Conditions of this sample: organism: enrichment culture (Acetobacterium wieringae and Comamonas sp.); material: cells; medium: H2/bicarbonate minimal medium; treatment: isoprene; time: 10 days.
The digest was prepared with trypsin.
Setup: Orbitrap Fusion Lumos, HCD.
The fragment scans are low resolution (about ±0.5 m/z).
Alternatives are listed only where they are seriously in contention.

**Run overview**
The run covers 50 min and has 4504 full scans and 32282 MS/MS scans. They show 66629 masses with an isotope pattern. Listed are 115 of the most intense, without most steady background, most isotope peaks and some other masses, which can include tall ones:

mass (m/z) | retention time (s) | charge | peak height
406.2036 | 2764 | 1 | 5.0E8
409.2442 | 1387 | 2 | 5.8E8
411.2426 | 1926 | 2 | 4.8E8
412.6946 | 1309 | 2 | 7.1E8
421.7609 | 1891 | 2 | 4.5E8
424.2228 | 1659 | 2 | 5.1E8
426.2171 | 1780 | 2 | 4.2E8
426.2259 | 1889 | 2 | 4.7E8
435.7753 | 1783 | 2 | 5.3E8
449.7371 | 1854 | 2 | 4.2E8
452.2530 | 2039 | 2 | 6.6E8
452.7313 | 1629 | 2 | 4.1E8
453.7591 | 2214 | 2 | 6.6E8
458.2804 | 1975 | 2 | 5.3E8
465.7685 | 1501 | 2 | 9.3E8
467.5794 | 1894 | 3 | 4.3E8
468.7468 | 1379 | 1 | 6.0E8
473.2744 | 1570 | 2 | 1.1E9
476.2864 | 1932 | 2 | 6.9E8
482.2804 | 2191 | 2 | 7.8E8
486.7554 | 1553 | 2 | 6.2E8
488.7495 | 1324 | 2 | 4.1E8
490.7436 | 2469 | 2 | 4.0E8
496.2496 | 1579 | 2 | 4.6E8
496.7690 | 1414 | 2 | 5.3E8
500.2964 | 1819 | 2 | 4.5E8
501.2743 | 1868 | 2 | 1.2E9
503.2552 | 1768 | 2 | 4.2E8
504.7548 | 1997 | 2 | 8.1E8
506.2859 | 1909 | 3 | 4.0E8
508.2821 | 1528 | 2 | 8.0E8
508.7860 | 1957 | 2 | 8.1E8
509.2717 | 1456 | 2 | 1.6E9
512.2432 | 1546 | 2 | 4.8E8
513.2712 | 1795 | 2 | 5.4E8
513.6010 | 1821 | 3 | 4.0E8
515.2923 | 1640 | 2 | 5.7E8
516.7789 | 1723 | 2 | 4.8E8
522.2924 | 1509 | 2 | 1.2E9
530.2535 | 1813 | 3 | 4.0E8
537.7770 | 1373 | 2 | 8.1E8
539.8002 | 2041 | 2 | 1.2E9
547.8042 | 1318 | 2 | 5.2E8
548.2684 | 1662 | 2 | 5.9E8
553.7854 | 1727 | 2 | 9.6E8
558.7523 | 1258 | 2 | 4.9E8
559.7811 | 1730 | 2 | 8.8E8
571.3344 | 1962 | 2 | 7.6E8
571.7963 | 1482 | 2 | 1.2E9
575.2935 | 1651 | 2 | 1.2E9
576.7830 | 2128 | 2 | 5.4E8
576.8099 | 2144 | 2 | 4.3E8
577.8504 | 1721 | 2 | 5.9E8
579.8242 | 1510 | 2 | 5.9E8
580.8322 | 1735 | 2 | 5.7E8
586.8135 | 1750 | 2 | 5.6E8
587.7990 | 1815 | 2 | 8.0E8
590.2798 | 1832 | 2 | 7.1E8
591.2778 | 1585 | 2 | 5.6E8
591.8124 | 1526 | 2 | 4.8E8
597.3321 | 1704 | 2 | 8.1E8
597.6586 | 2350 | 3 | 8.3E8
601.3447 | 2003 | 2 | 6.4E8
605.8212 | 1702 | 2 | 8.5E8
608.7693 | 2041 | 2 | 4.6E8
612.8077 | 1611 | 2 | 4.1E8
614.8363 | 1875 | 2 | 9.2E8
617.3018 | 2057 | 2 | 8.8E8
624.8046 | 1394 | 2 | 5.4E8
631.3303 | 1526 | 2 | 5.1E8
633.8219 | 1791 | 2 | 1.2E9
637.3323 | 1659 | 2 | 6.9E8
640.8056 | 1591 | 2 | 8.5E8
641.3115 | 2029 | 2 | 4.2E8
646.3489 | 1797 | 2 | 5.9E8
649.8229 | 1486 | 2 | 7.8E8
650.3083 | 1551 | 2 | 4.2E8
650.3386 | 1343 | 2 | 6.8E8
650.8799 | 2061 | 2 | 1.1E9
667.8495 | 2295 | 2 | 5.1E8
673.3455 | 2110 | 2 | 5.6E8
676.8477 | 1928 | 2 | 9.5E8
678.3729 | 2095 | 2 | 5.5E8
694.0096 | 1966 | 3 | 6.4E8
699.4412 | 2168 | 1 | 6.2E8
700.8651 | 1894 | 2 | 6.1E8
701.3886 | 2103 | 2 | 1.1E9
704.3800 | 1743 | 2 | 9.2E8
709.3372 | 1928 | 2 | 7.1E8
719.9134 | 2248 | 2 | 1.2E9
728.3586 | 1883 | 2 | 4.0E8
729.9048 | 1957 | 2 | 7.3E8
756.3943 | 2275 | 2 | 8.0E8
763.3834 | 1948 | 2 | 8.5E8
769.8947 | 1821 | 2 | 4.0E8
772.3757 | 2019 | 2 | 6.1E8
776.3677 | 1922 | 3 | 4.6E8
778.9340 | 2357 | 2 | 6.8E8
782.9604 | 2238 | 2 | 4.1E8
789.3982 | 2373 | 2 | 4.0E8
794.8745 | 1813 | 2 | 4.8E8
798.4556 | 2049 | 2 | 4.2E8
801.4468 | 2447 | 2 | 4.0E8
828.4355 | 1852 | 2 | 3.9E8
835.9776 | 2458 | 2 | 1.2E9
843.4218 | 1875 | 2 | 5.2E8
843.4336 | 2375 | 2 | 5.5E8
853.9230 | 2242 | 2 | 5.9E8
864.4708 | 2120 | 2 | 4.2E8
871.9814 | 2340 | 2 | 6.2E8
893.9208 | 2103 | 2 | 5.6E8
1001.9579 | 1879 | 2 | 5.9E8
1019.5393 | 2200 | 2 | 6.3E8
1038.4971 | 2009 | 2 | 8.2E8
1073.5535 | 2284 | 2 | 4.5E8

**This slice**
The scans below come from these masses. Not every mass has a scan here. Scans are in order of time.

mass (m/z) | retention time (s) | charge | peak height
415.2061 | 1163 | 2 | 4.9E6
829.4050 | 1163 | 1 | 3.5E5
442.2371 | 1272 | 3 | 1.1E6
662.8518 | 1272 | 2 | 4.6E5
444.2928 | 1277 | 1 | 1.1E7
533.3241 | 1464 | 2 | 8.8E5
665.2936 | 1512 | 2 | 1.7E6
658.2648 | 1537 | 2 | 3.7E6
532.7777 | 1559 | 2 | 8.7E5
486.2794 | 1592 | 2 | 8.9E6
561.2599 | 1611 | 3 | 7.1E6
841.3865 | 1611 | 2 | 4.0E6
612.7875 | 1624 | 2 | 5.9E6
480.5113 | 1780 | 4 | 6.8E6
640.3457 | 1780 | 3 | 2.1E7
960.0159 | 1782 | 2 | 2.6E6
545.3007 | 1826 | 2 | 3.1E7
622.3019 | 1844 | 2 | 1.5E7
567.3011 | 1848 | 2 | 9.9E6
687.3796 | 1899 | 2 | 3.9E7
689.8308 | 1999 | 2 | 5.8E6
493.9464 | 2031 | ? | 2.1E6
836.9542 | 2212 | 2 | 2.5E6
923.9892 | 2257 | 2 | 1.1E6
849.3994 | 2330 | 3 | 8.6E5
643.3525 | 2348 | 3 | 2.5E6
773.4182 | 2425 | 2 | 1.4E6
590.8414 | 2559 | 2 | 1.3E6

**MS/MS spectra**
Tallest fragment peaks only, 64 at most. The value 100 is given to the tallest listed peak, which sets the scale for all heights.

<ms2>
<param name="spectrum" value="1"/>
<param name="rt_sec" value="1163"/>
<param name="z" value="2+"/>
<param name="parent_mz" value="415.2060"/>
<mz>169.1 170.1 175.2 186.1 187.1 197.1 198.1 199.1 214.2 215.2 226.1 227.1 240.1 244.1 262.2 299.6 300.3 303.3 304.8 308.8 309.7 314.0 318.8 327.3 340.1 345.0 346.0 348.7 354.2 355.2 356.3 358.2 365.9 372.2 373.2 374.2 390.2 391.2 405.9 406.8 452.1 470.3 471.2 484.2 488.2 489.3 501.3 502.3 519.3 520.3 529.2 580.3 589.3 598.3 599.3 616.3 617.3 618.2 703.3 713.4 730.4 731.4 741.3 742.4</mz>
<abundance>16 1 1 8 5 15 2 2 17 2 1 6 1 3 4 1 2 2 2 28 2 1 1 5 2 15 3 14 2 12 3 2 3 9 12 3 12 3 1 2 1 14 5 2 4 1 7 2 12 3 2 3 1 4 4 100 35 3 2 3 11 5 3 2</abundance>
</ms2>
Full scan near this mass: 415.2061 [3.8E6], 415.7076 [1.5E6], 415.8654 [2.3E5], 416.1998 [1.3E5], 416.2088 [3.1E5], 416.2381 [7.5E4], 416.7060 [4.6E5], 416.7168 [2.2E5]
Peak labels: 262.2 (y2), 390.2 (y3), 519.3 (y4), 616.3 (y5), 308.8 (y5²⁺), 730.4 (y6), 365.9 (y6²⁺), 214.2 (b2), 244.1 (y2-H2O), 372.2 (y3-H2O), 373.2 (y3-NH3), 501.3 (y4-H2O), 598.3 (y5-H2O), 713.4 (y6-NH3), 197.1 (b2-NH3), 186.1 (a2), 374.2 (y3-NH3+i), 391.2 (y3+i), 520.3 (y4+i), 617.3 (y5+i), 731.4 (y6+i)
Shortlist:
1) VNPEQDK (95%)

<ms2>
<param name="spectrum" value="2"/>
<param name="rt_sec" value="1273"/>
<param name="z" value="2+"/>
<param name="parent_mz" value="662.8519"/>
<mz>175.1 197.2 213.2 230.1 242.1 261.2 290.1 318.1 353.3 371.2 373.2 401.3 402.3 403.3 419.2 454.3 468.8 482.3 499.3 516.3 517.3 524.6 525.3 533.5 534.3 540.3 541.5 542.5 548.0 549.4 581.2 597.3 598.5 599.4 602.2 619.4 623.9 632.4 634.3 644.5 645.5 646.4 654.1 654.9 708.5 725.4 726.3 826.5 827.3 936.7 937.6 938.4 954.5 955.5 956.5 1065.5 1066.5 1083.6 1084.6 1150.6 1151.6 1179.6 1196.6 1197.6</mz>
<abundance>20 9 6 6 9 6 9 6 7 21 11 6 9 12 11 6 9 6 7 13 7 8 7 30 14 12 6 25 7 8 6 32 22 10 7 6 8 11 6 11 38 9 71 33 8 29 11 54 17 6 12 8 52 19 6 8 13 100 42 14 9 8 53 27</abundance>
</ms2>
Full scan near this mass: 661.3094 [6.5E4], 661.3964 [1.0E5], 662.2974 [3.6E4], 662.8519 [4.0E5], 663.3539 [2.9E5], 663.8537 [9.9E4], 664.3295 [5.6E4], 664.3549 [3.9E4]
Peak labels: 175.1 (y1), 290.1 (y2), 403.3 (y3), 540.3 (y4), 597.3 (y5), 725.4 (y6), 826.5 (y7), 954.5 (y8), 1083.6 (y9), 542.5 (y9²⁺), 1196.6 (y10), 242.1 (b2), 371.2 (b3), 499.3 (b4), 1150.6 (b10), 708.5 (y6-NH3), 937.6 (y8-NH3), 468.8 (y8-H2O²⁺), 1065.5 (y9-H2O), 1066.5 (y9-NH3), 1179.6 (y10-NH3), 353.3 (b3-H2O), 482.3 (b4-NH3), 654.1 (precursor-H2O²⁺), 726.3 (y6+i), 827.3 (y7+i), 938.4 (y8-NH3+i), 955.5 (y8+i), 1084.6 (y9+i), 1151.6 (b10+i), 1197.6 (y10+i)
Shortlist:
1) KLEQTQGHLDR (99%)

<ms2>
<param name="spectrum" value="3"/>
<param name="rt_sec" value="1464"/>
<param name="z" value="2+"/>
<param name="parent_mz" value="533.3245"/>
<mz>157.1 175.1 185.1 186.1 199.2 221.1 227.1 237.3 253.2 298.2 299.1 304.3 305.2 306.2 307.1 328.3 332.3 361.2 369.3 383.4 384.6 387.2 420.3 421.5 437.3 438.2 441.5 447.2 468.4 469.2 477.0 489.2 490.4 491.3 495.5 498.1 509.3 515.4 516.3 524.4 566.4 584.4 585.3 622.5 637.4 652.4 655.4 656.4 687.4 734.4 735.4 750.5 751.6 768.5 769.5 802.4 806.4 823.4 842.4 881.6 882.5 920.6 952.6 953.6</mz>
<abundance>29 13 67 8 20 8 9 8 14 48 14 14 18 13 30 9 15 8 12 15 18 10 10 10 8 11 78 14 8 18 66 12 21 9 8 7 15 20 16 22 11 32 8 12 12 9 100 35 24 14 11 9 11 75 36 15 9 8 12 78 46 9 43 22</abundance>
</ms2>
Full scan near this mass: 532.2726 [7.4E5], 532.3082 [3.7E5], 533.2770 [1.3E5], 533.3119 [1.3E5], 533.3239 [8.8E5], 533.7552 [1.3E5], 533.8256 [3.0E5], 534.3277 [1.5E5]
Peak labels: 332.3 (y3), 447.2 (y4), 584.4 (y5), 655.4 (y6), 328.3 (y6²⁺), 768.5 (y7), 881.6 (y8), 441.5 (y8²⁺), 952.6 (y9), 477.0 (y9²⁺), 185.1 (b2), 298.2 (b3), 734.4 (b7), 566.4 (y5-H2O), 637.4 (y6-H2O), 750.5 (y7-H2O), 157.1 (a2), 383.4 (a4), 524.4 (precursor-H2O²⁺), 585.3 (y5+i), 656.4 (y6+i), 769.5 (y7+i), 882.5 (y8+i), 953.6 (y9+i)
Shortlist:
1) IALIAHDGKK (99%)

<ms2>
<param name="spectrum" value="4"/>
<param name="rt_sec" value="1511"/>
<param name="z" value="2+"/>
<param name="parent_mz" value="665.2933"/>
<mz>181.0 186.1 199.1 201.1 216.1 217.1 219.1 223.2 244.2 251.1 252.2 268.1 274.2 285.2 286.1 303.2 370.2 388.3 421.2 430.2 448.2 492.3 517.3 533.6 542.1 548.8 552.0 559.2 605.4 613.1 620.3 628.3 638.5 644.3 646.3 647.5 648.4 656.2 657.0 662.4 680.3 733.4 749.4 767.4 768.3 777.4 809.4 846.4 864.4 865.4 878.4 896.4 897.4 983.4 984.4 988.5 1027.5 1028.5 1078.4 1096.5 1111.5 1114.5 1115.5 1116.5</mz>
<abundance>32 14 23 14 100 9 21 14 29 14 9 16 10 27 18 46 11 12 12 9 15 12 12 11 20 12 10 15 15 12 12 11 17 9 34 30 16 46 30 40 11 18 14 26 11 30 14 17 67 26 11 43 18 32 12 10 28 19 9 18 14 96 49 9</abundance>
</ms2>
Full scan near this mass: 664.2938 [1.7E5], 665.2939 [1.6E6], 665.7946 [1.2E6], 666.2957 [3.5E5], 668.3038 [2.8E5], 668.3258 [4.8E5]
Peak labels: 219.1 (y2), 605.4 (y5), 662.4 (y6), 777.4 (y7), 864.4 (y8), 1027.5 (y9), 1114.5 (y10), 216.1 (b2), 303.2 (b3), 1111.5 (b10), 201.1 (y2-H2O), 846.4 (y8-H2O), 1096.5 (y10-H2O), 199.1 (b2-NH3), 285.2 (b3-H2O), 448.2 (b4-H2O), 656.2 (precursor-H2O²⁺), 865.4 (y8+i), 1028.5 (y9+i), 1115.5 (y10+i)
Shortlist:
1) SQSYSDGKEESL (99%)

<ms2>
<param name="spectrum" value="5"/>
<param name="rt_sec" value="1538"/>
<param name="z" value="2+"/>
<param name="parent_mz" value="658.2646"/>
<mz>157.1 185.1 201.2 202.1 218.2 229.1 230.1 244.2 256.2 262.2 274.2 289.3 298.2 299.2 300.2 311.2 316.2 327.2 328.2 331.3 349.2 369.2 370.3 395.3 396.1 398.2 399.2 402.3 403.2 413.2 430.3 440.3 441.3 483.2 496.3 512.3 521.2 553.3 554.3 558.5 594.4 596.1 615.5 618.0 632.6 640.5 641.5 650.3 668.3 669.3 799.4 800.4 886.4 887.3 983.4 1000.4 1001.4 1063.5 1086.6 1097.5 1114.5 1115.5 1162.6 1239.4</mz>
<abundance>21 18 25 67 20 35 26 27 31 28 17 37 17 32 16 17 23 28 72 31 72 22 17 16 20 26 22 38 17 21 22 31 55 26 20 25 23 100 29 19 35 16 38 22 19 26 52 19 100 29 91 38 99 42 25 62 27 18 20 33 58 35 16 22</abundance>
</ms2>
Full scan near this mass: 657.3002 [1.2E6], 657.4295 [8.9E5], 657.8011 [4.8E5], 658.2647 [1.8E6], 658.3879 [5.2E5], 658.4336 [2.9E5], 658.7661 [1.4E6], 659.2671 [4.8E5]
Peak labels: 262.2 (y2), 349.2 (y3), 496.3 (y4), 553.3 (y5), 668.3 (y6), 799.4 (y7), 886.4 (y8), 1000.4 (y9), 1114.5 (y10), 202.1 (b2), 316.2 (b3), 430.3 (b4), 244.2 (y2-H2O), 650.3 (y6-H2O), 983.4 (y9-NH3), 185.1 (b2-NH3), 298.2 (b3-H2O), 299.2 (b3-NH3), 413.2 (b4-NH3), 554.3 (y5+i), 669.3 (y6+i), 800.4 (y7+i), 887.3 (y8+i), 1001.4 (y9+i), 1115.5 (y10+i)
Shortlist:
1) SNNNSMDGFSDK (99%)

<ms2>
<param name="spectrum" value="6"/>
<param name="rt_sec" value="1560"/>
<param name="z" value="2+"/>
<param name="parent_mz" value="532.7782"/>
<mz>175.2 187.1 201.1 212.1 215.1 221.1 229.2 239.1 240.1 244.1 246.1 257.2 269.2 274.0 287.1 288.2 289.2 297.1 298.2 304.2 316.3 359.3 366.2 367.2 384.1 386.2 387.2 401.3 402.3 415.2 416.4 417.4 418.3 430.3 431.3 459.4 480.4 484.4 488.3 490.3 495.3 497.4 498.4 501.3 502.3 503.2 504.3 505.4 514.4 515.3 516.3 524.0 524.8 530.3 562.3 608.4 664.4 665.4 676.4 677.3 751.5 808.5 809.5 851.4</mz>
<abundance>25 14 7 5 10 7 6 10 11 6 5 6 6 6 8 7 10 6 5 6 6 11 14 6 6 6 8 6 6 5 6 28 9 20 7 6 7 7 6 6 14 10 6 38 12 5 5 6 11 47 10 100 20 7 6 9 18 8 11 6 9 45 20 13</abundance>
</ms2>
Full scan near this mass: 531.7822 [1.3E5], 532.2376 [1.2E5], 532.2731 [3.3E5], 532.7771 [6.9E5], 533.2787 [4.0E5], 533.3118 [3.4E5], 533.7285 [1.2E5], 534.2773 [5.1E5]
Peak labels: 175.2 (y1), 359.3 (y3), 430.3 (y4), 501.3 (y5), 664.4 (y6), 751.5 (y7), 808.5 (y8), 257.2 (b2), 401.3 (b4), 239.1 (b2-H2O), 240.1 (b2-NH3), 297.1 (b3-NH3), 384.1 (b4-NH3), 229.2 (a2), 524.0 (precursor-H2O²⁺), 431.3 (y4+i), 502.3 (y5+i), 665.4 (y6+i), 809.5 (y8+i)
Shortlist:
1) QQGSYAAAIR (99%)

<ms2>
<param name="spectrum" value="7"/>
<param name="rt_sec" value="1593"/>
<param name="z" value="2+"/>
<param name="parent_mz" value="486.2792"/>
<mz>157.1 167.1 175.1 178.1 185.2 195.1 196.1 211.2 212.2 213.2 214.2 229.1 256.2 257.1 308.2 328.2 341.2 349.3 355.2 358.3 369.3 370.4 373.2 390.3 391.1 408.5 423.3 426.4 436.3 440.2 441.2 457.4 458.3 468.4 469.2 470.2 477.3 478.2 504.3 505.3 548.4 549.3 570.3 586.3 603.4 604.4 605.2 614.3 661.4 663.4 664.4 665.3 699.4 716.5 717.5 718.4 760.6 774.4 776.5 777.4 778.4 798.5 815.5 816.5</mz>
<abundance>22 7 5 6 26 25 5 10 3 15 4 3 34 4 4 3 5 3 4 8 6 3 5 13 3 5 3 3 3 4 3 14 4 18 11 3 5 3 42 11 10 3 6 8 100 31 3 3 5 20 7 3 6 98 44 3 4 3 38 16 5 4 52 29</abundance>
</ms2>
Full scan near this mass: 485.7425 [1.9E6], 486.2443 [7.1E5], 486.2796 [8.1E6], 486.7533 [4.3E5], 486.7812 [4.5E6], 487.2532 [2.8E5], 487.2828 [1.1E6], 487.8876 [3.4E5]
Peak labels: 390.3 (y3), 504.3 (y4), 603.4 (y5), 716.5 (y6), 815.5 (y7), 157.1 (b2), 256.2 (b3), 369.3 (b4), 468.4 (b5), 373.2 (y3-NH3), 586.3 (y5-NH3), 699.4 (y6-NH3), 798.5 (y7-NH3), 391.1 (y3+i), 505.3 (y4+i), 604.4 (y5+i), 717.5 (y6+i), 816.5 (y7+i)
Shortlist:
1) GVVLVNNEK (99%)

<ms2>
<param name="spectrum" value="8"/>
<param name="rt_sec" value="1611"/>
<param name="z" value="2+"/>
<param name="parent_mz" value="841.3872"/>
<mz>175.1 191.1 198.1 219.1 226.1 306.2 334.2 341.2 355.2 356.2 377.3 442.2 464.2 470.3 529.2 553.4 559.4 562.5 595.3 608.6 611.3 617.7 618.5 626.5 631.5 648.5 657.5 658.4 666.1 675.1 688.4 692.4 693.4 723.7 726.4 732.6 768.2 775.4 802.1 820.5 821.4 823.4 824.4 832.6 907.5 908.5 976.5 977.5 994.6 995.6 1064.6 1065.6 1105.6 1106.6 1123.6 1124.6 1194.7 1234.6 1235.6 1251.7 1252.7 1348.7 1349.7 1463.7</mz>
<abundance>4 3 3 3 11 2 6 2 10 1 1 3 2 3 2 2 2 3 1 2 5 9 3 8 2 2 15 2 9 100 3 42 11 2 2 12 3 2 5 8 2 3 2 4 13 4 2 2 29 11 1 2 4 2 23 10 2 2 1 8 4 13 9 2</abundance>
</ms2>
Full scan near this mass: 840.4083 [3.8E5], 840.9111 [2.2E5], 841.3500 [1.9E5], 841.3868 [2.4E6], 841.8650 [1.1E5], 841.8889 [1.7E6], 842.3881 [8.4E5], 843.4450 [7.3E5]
Peak labels: 175.1 (y1), 377.3 (y3), 464.2 (y4), 692.4 (y6), 820.5 (y7), 907.5 (y8), 994.6 (y9), 1123.6 (y10), 562.5 (y10²⁺), 1251.7 (y11), 626.5 (y11²⁺), 1348.7 (y12), 675.1 (y12²⁺), 1463.7 (y13), 732.6 (y13²⁺), 219.1 (b2), 334.2 (b3), 559.4 (b5), 688.4 (b6), 775.4 (b7), 976.5 (y9-H2O), 1105.6 (y10-H2O), 1234.6 (y11-NH3), 666.1 (y12-H2O²⁺), 191.1 (a2), 832.6 (precursor-H2O²⁺), 693.4 (y6+i), 821.4 (y7+i), 908.5 (y8+i), 995.6 (y9+i), 1124.6 (y10+i), 1235.6 (y11-NH3+i), 1252.7 (y11+i), 1349.7 (y12+i)
Shortlist:
1) FADPQESSKPMSAMR (99%)

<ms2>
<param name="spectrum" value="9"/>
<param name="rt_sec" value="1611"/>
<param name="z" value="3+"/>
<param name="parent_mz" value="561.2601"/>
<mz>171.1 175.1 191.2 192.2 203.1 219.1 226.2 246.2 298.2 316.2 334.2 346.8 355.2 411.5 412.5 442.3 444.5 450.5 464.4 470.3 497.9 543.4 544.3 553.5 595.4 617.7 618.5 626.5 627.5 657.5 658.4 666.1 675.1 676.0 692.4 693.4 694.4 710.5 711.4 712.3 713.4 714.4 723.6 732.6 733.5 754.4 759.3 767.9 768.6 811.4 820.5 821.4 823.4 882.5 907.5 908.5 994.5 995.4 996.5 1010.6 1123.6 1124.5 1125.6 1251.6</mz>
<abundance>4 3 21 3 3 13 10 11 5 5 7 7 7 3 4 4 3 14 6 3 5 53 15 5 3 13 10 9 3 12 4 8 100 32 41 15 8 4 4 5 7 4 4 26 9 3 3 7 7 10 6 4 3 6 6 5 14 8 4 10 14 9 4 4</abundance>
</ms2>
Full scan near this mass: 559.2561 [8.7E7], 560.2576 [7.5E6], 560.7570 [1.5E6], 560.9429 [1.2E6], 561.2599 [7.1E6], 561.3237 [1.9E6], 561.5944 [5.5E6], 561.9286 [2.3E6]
The same neutral mass as scan 8, in a different charge state and at about the same time. The peaks in common include that scan's y7, y8, y9, y10, y11, y11²⁺, y12²⁺ and y13²⁺.
Peak labels: 175.1 (y1), 464.4 (y4), 595.4 (y5), 298.2 (y5²⁺), 692.4 (y6), 346.8 (y6²⁺), 820.5 (y7), 907.5 (y8), 994.5 (y9), 497.9 (y9²⁺), 1123.6 (y10), 1251.6 (y11), 626.5 (y11²⁺), 675.1 (y12²⁺), 450.5 (y12³⁺), 732.6 (y13²⁺), 767.9 (y14²⁺), 219.1 (b2), 334.2 (b3), 754.4 (b14²⁺), 666.1 (y12-H2O²⁺), 316.2 (b3-H2O), 191.2 (a2), 617.7 (y11-H2O²⁺ or y11-NH3²⁺), 693.4 (y6+i), 821.4 (y7+i), 908.5 (y8+i), 995.4 (y9+i), 1124.5 (y10+i)
Shortlist:
1) FADPQESSKPMSAMR (99%)

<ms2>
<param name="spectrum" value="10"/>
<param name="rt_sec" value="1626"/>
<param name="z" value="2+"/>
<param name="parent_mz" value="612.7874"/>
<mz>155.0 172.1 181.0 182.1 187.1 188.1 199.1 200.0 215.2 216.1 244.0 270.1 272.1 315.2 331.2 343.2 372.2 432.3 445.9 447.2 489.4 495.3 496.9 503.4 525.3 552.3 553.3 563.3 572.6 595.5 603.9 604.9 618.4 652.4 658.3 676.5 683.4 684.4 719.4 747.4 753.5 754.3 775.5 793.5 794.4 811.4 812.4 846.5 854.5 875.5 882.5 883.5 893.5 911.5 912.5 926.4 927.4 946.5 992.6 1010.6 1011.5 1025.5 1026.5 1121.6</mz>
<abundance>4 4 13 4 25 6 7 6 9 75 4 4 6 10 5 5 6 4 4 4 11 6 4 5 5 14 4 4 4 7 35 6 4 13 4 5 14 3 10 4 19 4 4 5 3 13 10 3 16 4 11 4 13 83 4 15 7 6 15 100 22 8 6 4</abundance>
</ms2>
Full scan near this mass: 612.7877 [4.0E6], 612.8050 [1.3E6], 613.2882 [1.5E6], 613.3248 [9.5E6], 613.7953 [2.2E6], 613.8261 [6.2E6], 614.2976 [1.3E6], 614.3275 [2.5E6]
Peak labels: 495.3 (y4), 552.3 (y5), 683.4 (y6), 812.4 (y7), 926.4 (y8), 1025.5 (y9), 525.3 (b5-NH3), 172.1 (a2), 603.9 (precursor-H2O²⁺), 553.3 (y5+i), 684.4 (y6+i), 927.4 (y8+i), 1026.5 (y9+i)
Shortlist:
1) QAVNEMGSNFK (90%)

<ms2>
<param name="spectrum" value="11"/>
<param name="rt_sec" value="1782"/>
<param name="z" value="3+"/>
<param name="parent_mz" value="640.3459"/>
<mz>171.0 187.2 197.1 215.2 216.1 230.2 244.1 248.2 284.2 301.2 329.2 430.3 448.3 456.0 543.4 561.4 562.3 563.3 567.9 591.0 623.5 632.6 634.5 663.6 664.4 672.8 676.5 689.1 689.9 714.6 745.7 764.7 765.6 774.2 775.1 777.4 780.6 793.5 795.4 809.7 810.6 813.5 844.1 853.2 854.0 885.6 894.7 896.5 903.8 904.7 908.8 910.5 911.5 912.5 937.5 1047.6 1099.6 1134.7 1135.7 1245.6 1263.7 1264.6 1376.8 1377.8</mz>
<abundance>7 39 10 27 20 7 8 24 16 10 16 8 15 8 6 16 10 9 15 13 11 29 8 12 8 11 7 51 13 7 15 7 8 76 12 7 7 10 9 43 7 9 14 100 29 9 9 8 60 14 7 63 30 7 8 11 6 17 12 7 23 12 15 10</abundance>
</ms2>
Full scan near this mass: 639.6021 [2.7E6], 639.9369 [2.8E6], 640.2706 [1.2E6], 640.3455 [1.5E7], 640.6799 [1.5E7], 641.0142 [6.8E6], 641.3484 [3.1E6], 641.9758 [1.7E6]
Peak labels: 248.2 (y2), 448.3 (y4), 561.4 (y5), 676.5 (y6), 813.5 (y7), 910.5 (y8), 456.0 (y8²⁺), 1047.6 (y9), 1134.7 (y10), 567.9 (y10²⁺), 1263.7 (y11), 632.6 (y11²⁺), 1376.8 (y12), 689.1 (y12²⁺), 745.7 (y13²⁺), 774.2 (y14²⁺), 809.7 (y15²⁺), 853.2 (y16²⁺), 903.8 (y17²⁺), 215.2 (b2), 430.3 (b5), 230.2 (y2-H2O), 795.4 (y7-H2O), 1245.6 (y11-H2O), 623.5 (y11-H2O²⁺), 844.1 (y16-H2O²⁺), 894.7 (y17-H2O²⁺), 197.1 (b2-H2O), 284.2 (b3-H2O), 187.2 (a2), 634.5 (precursor-H2O³⁺), 911.5 (y8+i), 1135.7 (y10+i), 1264.6 (y11+i), 1377.8 (y12+i)
Shortlist:
1) ITSAGLIESHPHDISITK (99%)

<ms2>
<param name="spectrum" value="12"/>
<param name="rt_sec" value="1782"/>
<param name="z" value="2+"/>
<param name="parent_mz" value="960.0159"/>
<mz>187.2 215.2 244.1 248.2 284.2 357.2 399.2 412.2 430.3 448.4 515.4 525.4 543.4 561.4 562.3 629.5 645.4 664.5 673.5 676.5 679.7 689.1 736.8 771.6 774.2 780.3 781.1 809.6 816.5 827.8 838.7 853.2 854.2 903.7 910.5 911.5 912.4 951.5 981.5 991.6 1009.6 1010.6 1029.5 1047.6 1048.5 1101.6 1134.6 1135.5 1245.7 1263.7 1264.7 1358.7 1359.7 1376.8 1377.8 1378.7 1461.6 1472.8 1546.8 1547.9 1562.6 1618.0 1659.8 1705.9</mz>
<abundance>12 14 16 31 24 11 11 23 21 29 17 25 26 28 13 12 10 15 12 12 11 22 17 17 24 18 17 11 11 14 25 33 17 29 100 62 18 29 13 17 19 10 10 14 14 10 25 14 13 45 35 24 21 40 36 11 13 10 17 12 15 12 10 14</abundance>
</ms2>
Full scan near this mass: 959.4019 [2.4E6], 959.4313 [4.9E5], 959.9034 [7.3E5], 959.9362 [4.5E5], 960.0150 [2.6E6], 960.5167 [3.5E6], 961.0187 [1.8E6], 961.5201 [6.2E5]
The same neutral mass as scan 11, at another charge and at about the same time. The peaks in common include scan 11's y10, y11, y12, y12²⁺, y14²⁺, y15²⁺, y16²⁺ and y17²⁺.
Peak labels: 248.2 (y2), 448.4 (y4), 561.4 (y5), 676.5 (y6), 910.5 (y8), 1047.6 (y9), 1134.6 (y10), 1263.7 (y11), 1376.8 (y12), 689.1 (y12²⁺), 1546.8 (y14), 774.2 (y14²⁺), 1618.0 (y15), 809.6 (y15²⁺), 853.2 (y16²⁺), 903.7 (y17²⁺), 215.2 (b2), 430.3 (b5), 543.4 (b6), 1009.6 (b10), 1358.7 (b13), 1245.7 (y11-H2O), 1472.8 (y13-NH3), 284.2 (b3-H2O), 412.2 (b5-H2O), 525.4 (b6-H2O), 991.6 (b10-H2O), 187.2 (a2), 515.4 (a6), 981.5 (a10), 562.3 (y5+i), 911.5 (y8+i), 1010.6 (b10+i), 1135.5 (y10+i), 1264.7 (y11+i), 1377.8 (y12+i), 1547.9 (y14+i)
Shortlist:
1) ITSAGLIESHPHDISITK (99%)

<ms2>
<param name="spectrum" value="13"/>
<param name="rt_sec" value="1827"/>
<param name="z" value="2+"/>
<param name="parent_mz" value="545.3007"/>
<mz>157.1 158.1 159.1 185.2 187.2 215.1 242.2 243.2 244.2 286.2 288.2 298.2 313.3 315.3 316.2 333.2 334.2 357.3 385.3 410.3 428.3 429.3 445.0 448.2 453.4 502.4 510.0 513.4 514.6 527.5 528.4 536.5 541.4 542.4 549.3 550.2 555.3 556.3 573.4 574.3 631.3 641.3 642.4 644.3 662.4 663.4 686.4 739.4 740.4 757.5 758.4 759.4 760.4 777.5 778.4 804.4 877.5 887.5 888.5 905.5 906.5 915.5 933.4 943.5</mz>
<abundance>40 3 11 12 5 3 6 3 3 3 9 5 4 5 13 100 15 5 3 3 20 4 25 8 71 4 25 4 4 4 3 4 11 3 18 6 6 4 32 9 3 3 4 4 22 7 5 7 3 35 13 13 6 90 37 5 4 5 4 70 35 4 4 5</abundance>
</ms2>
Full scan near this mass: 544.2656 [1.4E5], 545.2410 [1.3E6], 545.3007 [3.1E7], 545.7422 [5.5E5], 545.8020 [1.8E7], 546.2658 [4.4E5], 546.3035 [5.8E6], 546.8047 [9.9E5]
Peak labels: 333.2 (y2), 448.2 (y3), 549.3 (y4), 662.4 (y5), 777.5 (y6), 905.5 (y7), 453.4 (y7²⁺), 510.0 (y8²⁺), 185.2 (b2), 313.3 (b3), 428.3 (b4), 541.4 (b5), 642.4 (b6), 757.5 (b7), 943.5 (b8), 315.3 (y2-H2O), 316.2 (y2-NH3), 644.3 (y5-H2O), 887.5 (y7-H2O), 410.3 (b4-H2O), 739.4 (b7-H2O), 157.1 (a2), 513.4 (a5), 915.5 (a8), 159.1 (immonium W), 429.3 (b4+i), 542.4 (b5+i), 550.2 (y4+i), 663.4 (y5+i), 758.4 (b7+i), 778.4 (y6+i), 906.5 (y7+i)
Shortlist:
1) ALKDITDWK (99%)

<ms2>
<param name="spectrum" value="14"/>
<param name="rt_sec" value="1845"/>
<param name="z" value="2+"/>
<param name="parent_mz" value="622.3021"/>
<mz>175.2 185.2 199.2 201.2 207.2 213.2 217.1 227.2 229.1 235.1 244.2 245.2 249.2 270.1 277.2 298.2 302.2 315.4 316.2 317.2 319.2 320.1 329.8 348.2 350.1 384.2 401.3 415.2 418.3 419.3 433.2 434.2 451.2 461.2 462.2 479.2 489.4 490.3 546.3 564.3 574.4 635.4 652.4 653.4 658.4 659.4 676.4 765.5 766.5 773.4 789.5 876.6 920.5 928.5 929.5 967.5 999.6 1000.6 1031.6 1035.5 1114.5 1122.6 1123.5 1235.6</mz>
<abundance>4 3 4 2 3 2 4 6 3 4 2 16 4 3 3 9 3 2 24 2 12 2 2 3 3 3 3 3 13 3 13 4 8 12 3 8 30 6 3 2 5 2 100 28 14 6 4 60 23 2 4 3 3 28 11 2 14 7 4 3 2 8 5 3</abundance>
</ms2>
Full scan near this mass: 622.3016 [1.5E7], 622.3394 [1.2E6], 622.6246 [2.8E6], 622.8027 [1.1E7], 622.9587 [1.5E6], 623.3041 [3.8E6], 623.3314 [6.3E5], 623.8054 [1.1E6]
Peak labels: 175.2 (y1), 319.2 (y3), 418.3 (y4), 489.4 (y5), 652.4 (y6), 765.5 (y7), 928.5 (y8), 999.6 (y9), 1114.5 (y10), 245.2 (b2), 316.2 (b3), 479.2 (b4), 244.2 (y2-H2O), 302.2 (y3-NH3), 401.3 (y4-NH3), 635.4 (y6-NH3), 227.2 (b2-H2O), 298.2 (b3-H2O), 461.2 (b4-H2O), 574.4 (b5-H2O), 217.1 (a2), 451.2 (a4), 564.3 (a5), 419.3 (y4+i), 462.2 (b4-H2O+i), 490.3 (y5+i), 653.4 (y6+i), 766.5 (y7+i), 929.5 (y8+i), 1000.6 (y9+i)
Shortlist:
1) EDAYIYAVGSR (99%)

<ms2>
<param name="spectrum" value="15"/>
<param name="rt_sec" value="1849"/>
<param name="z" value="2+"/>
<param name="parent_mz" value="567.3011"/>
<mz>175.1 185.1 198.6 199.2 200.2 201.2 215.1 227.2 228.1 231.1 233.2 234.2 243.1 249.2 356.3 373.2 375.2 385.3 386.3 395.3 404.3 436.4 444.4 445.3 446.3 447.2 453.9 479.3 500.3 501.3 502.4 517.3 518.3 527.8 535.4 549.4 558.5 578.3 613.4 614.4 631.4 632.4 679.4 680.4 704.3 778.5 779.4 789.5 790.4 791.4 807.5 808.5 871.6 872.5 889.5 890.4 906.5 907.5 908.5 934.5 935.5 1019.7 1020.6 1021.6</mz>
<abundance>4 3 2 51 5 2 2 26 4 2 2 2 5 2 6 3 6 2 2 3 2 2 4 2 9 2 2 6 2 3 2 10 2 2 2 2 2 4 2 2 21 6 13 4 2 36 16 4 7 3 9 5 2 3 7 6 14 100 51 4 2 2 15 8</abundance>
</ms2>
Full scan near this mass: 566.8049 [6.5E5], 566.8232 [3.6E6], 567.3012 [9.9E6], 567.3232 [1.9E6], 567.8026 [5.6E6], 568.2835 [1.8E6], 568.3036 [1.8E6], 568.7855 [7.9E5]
Peak labels: 175.1 (y1), 375.2 (y3), 446.3 (y4), 517.3 (y5), 631.4 (y6), 778.5 (y7), 907.5 (y8), 1020.6 (y9), 227.2 (b2), 356.3 (b3), 614.4 (y6-NH3), 889.5 (y8-H2O), 199.2 (a2), 447.2 (y4+i), 518.3 (y5+i), 632.4 (y6+i), 779.4 (y7+i), 908.5 (y8+i), 1021.6 (y9+i)
Shortlist:
1) IIEFNAAAER (99%)

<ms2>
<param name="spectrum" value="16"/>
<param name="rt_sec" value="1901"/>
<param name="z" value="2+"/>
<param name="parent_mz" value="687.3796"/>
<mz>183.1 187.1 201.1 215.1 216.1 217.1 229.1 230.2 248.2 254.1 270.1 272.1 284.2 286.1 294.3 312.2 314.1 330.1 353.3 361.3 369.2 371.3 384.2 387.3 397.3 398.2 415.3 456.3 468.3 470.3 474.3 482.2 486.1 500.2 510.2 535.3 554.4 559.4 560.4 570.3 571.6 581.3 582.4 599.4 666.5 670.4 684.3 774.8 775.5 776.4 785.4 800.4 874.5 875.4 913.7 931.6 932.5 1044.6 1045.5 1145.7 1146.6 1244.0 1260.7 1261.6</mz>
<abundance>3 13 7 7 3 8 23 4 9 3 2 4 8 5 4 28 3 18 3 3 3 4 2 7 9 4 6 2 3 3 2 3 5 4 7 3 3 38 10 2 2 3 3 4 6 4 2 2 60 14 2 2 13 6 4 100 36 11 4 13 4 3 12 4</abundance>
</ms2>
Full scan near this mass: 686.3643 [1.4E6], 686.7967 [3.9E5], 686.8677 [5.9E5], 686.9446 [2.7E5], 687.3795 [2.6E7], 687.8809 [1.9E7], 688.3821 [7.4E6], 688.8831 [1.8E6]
Peak labels: 248.2 (y2), 361.3 (y3), 559.4 (y5), 775.5 (y7), 874.5 (y8), 931.6 (y9), 1044.6 (y10), 1145.7 (y11), 1260.7 (y12), 229.1 (b2), 330.1 (b3), 500.2 (b5), 599.4 (b6), 670.4 (y6-H2O), 312.2 (b3-H2O), 482.2 (b5-H2O), 581.3 (b6-H2O), 201.1 (a2), 415.3 (a4), 560.4 (y5+i), 776.4 (y7+i), 875.4 (y8+i), 932.5 (y9+i), 1045.5 (y10+i), 1146.6 (y11+i), 1261.6 (y12+i)
Shortlist:
1) IDTLGVSEPTITK (99%)

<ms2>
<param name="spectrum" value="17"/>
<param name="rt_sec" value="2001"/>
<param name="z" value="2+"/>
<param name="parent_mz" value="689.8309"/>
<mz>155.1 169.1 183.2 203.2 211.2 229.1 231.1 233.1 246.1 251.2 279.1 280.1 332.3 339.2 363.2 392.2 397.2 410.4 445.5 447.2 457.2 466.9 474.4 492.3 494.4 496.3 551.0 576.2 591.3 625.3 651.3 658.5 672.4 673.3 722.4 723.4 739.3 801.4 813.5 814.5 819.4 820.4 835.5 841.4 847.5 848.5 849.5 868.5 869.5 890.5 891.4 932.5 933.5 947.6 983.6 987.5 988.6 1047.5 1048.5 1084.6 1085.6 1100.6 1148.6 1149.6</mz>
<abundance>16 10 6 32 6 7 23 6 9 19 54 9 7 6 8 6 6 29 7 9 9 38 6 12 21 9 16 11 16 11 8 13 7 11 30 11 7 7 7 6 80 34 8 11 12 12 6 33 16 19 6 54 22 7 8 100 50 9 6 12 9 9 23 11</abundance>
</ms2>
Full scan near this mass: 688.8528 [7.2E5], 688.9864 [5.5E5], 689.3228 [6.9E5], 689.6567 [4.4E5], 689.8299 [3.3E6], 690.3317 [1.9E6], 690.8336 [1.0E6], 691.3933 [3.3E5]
Peak labels: 363.2 (y3), 492.3 (y4), 591.3 (y5), 722.4 (y6), 819.4 (y7), 410.4 (y7²⁺), 890.5 (y8), 987.5 (y9), 494.4 (y9²⁺), 1100.6 (y10), 551.0 (y10²⁺), 279.1 (b2), 392.2 (b3), 474.4 (y4-H2O), 801.4 (y7-H2O), 251.2 (a2), 723.4 (y6+i), 820.4 (y7+i), 891.4 (y8+i), 988.6 (y9+i)
Shortlist:
1) YDLPAPMVETDK (99%)

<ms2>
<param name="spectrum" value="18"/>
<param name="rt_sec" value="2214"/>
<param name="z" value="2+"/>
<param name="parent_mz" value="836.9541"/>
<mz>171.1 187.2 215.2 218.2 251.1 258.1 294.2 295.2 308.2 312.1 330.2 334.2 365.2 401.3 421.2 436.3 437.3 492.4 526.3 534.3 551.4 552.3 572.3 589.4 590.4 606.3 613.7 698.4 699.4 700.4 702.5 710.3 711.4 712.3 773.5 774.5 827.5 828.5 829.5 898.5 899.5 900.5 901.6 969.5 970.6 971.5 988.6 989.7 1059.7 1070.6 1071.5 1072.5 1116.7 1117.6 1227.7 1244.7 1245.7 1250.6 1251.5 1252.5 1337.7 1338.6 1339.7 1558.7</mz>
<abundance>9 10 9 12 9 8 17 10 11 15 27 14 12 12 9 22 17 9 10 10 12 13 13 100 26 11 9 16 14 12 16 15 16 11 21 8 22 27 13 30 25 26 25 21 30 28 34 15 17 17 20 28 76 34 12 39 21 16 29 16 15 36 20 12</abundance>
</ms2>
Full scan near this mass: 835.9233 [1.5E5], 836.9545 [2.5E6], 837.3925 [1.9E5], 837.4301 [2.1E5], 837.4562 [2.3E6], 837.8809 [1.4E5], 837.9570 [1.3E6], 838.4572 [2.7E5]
Peak labels: 492.4 (y4), 589.4 (y5), 702.5 (y6), 773.5 (y7), 901.6 (y8), 988.6 (y9), 1059.7 (y10), 1116.7 (y11), 1244.7 (y12), 215.2 (b2), 330.2 (b3), 900.5 (b9), 572.3 (y5-NH3), 970.6 (y9-H2O), 1227.7 (y12-NH3), 312.1 (b3-H2O), 187.2 (a2), 401.3 (a4), 590.4 (y5+i), 774.5 (y7+i), 989.7 (y9+i), 1117.6 (y11+i), 1245.7 (y12+i)
Shortlist:
1) LTDVQGASQAIPGFLR (99%)

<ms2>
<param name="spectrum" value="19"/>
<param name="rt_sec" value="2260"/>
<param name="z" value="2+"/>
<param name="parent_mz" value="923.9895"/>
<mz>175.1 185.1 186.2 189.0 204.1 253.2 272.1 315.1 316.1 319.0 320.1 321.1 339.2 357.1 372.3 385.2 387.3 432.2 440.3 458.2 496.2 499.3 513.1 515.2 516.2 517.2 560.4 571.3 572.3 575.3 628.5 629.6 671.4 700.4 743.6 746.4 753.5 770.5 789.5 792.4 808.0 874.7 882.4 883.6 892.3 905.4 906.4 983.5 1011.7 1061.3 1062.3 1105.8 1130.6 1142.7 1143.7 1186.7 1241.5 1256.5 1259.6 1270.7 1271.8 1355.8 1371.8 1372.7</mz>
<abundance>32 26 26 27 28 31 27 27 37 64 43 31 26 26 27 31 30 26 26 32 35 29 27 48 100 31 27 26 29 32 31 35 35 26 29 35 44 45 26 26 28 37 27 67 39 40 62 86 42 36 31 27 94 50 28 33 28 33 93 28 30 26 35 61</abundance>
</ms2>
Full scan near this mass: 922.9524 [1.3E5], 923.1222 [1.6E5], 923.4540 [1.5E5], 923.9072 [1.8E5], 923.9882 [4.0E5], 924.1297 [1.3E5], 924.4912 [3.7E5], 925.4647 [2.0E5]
Peak labels: 175.1 (y1), 671.4 (y6), 770.5 (y7), 883.6 (y8), 1011.7 (y9), 1142.7 (y10), 1270.7 (y11), 1371.8 (y12), 189.0 (b2), 272.1 (b3-H2O), 458.2 (b5-H2O), 572.3 (y5 or y10²⁺), 1143.7 (y10+i)
Shortlist:
1) STTDATQMQIVVINGLR (99%)

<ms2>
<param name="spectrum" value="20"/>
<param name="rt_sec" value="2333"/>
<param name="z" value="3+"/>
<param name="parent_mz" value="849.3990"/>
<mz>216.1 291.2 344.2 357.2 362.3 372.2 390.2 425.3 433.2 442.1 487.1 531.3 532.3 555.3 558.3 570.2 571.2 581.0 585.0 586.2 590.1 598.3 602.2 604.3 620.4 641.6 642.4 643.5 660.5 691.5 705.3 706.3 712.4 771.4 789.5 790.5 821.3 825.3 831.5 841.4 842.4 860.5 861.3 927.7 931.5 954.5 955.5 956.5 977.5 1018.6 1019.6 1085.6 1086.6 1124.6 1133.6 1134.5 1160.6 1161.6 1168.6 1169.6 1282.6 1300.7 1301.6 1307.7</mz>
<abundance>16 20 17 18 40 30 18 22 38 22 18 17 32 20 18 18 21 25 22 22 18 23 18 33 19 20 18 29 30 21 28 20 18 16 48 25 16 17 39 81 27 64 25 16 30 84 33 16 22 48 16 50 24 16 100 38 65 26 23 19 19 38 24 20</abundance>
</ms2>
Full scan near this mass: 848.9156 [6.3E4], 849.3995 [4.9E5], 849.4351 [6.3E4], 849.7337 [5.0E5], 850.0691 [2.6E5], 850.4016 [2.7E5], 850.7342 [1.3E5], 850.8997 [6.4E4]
Peak labels: 291.2 (y3), 362.3 (y4), 433.2 (y5), 532.3 (y6), 660.5 (y7), 789.5 (y8), 860.5 (y9), 931.5 (y10), 1018.6 (y11), 1133.6 (y12), 598.3 (b5), 712.4 (b6), 841.4 (b7), 954.5 (b8), 1085.6 (b9), 1300.7 (b11), 642.4 (y7-H2O), 771.4 (y8-H2O), 558.3 (y12-H2O²⁺), 1168.6 (b10-H2O), 1282.6 (b11-H2O), 216.1 (y2-H2O or b2-NH3), 790.5 (y8+i), 842.4 (b7+i), 861.3 (y9+i), 955.5 (b8+i), 1019.6 (y11+i), 1086.6 (b9+i), 1134.5 (y12+i), 1301.6 (b11+i)
Shortlist:
1) MTDHINEIMTNIDSAAEQVAAGSK (99%)

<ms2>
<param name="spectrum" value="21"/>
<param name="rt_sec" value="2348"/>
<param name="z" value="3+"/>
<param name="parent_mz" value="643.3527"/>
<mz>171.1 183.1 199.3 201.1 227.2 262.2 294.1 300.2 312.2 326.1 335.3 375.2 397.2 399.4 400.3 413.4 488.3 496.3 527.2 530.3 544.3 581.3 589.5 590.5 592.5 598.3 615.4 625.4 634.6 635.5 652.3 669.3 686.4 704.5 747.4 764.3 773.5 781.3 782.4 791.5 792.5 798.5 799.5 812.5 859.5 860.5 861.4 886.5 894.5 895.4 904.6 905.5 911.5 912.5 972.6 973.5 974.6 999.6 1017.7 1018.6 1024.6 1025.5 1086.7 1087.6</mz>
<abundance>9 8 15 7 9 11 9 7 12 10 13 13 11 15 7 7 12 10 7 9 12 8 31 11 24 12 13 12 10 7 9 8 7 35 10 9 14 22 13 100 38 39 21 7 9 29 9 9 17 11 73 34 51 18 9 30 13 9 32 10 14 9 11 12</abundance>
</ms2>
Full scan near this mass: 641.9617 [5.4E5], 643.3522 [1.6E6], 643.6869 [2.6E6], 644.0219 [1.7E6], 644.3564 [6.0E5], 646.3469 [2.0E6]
Peak labels: 262.2 (y2), 375.2 (y3), 488.3 (y4), 589.5 (y5), 704.5 (y6), 791.5 (y7), 904.6 (y8), 1017.7 (y9), 598.3 (b6), 669.3 (b7), 798.5 (b8), 911.5 (b9), 1024.6 (b10), 686.4 (y6-H2O), 773.5 (y7-H2O), 581.3 (b6-NH3), 652.3 (b7-NH3), 590.5 (y5+i), 792.5 (y7+i), 799.5 (b8+i), 905.5 (y8+i), 912.5 (b9+i), 1018.6 (y9+i), 1025.5 (b10+i)
Shortlist:
1) IAGNNQAEIILSDTLISR (99%)

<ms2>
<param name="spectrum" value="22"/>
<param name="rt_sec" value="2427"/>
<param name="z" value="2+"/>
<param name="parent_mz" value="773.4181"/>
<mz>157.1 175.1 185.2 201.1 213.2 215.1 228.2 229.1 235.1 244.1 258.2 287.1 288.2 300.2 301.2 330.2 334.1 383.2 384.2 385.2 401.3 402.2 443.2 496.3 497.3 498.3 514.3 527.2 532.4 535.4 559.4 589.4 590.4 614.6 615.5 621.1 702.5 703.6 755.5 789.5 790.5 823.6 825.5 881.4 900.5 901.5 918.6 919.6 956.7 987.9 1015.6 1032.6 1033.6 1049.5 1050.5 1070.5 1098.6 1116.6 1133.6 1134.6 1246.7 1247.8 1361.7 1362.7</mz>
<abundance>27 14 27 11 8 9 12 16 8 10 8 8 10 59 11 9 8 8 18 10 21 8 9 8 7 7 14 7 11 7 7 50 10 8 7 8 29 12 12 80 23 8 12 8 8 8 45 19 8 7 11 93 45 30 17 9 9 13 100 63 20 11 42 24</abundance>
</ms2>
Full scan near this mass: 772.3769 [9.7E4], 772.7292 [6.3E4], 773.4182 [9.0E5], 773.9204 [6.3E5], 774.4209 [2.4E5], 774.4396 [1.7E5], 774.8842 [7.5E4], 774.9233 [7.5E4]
Peak labels: 175.1 (y1), 288.2 (y2), 401.3 (y3), 532.4 (y4), 589.4 (y5), 702.5 (y6), 789.5 (y7), 918.6 (y8), 1032.6 (y9), 1133.6 (y10), 1246.7 (y11), 1361.7 (y12), 185.2 (b2), 300.2 (b3), 514.3 (b5), 384.2 (y3-NH3), 900.5 (y8-H2O), 901.5 (y8-NH3), 1015.6 (y9-NH3), 1116.6 (y10-NH3), 496.3 (b5-H2O), 157.1 (y1-H2O or a2), 402.2 (y3+i), 590.4 (y5+i), 703.6 (y6+i), 790.5 (y7+i), 919.6 (y8+i), 1033.6 (y9+i), 1134.6 (y10+i), 1247.8 (y11+i), 1362.7 (y12+i)
Shortlist:
1) ALDLTNESLGMILR (99%)

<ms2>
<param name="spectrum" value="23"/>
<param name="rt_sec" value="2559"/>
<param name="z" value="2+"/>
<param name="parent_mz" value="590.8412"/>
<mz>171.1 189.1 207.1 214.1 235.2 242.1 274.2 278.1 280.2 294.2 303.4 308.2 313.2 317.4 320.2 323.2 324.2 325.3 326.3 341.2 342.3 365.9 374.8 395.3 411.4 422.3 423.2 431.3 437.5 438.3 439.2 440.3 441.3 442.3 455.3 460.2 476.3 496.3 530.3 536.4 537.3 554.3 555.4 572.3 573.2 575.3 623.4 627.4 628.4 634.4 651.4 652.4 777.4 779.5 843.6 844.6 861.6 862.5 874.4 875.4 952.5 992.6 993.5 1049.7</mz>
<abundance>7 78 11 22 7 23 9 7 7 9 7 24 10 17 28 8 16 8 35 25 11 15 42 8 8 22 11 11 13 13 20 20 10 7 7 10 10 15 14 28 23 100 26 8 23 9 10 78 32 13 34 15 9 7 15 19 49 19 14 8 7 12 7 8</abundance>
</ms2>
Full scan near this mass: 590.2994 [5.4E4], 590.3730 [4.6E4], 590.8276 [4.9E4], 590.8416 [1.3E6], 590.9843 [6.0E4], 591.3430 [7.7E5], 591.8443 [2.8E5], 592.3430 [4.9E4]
Peak labels: 189.1 (y2), 320.2 (y3), 530.3 (y5), 627.4 (y6), 242.1 (b2), 341.2 (b3), 440.3 (b4), 554.3 (b5), 651.4 (b6), 861.6 (b8), 992.6 (b9), 1049.7 (b10), 171.1 (y2-H2O), 323.2 (b3-H2O), 324.2 (b3-NH3), 422.3 (b4-H2O), 536.4 (b5-H2O), 634.4 (b6-NH3), 843.6 (b8-H2O), 844.6 (b8-NH3), 214.1 (a2), 313.2 (a3), 555.4 (b5+i), 628.4 (y6+i), 652.4 (b6+i), 862.5 (b8+i), 993.5 (b9+i)
Shortlist:
1) QIVVNPPLMGL (99%)

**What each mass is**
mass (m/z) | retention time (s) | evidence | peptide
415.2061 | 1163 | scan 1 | VNPEQDK
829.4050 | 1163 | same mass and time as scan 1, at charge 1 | VNPEQDK
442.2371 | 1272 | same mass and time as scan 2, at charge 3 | KLEQTQGHLDR
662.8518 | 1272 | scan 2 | KLEQTQGHLDR
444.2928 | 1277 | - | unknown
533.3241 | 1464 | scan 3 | IALIAHDGKK
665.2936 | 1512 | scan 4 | SQSYSDGKEESL
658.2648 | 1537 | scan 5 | SNNNSMDGFSDK
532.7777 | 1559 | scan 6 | QQGSYAAAIR
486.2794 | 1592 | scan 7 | GVVLVNNEK
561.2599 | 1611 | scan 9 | FADPQESSKPMSAMR
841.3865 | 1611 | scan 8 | FADPQESSKPMSAMR
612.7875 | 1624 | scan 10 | QAVNEMGSNFK
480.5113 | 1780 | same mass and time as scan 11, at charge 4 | ITSAGLIESHPHDISITK
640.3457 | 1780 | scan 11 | ITSAGLIESHPHDISITK
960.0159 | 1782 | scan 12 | ITSAGLIESHPHDISITK
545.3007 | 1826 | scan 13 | ALKDITDWK
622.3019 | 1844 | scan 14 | EDAYIYAVGSR
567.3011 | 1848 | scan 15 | IIEFNAAAER
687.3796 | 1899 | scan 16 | IDTLGVSEPTITK
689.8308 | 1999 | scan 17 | YDLPAPMVETDK
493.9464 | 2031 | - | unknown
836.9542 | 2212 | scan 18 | LTDVQGASQAIPGFLR
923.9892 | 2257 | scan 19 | STTDATQMQIVVINGLR
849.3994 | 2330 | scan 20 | MTDHINEIMTNIDSAAEQVAAGSK
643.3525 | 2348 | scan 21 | IAGNNQAEIILSDTLISR
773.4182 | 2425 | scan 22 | ALDLTNESLGMILR
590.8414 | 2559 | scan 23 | QIVVNPPLMGL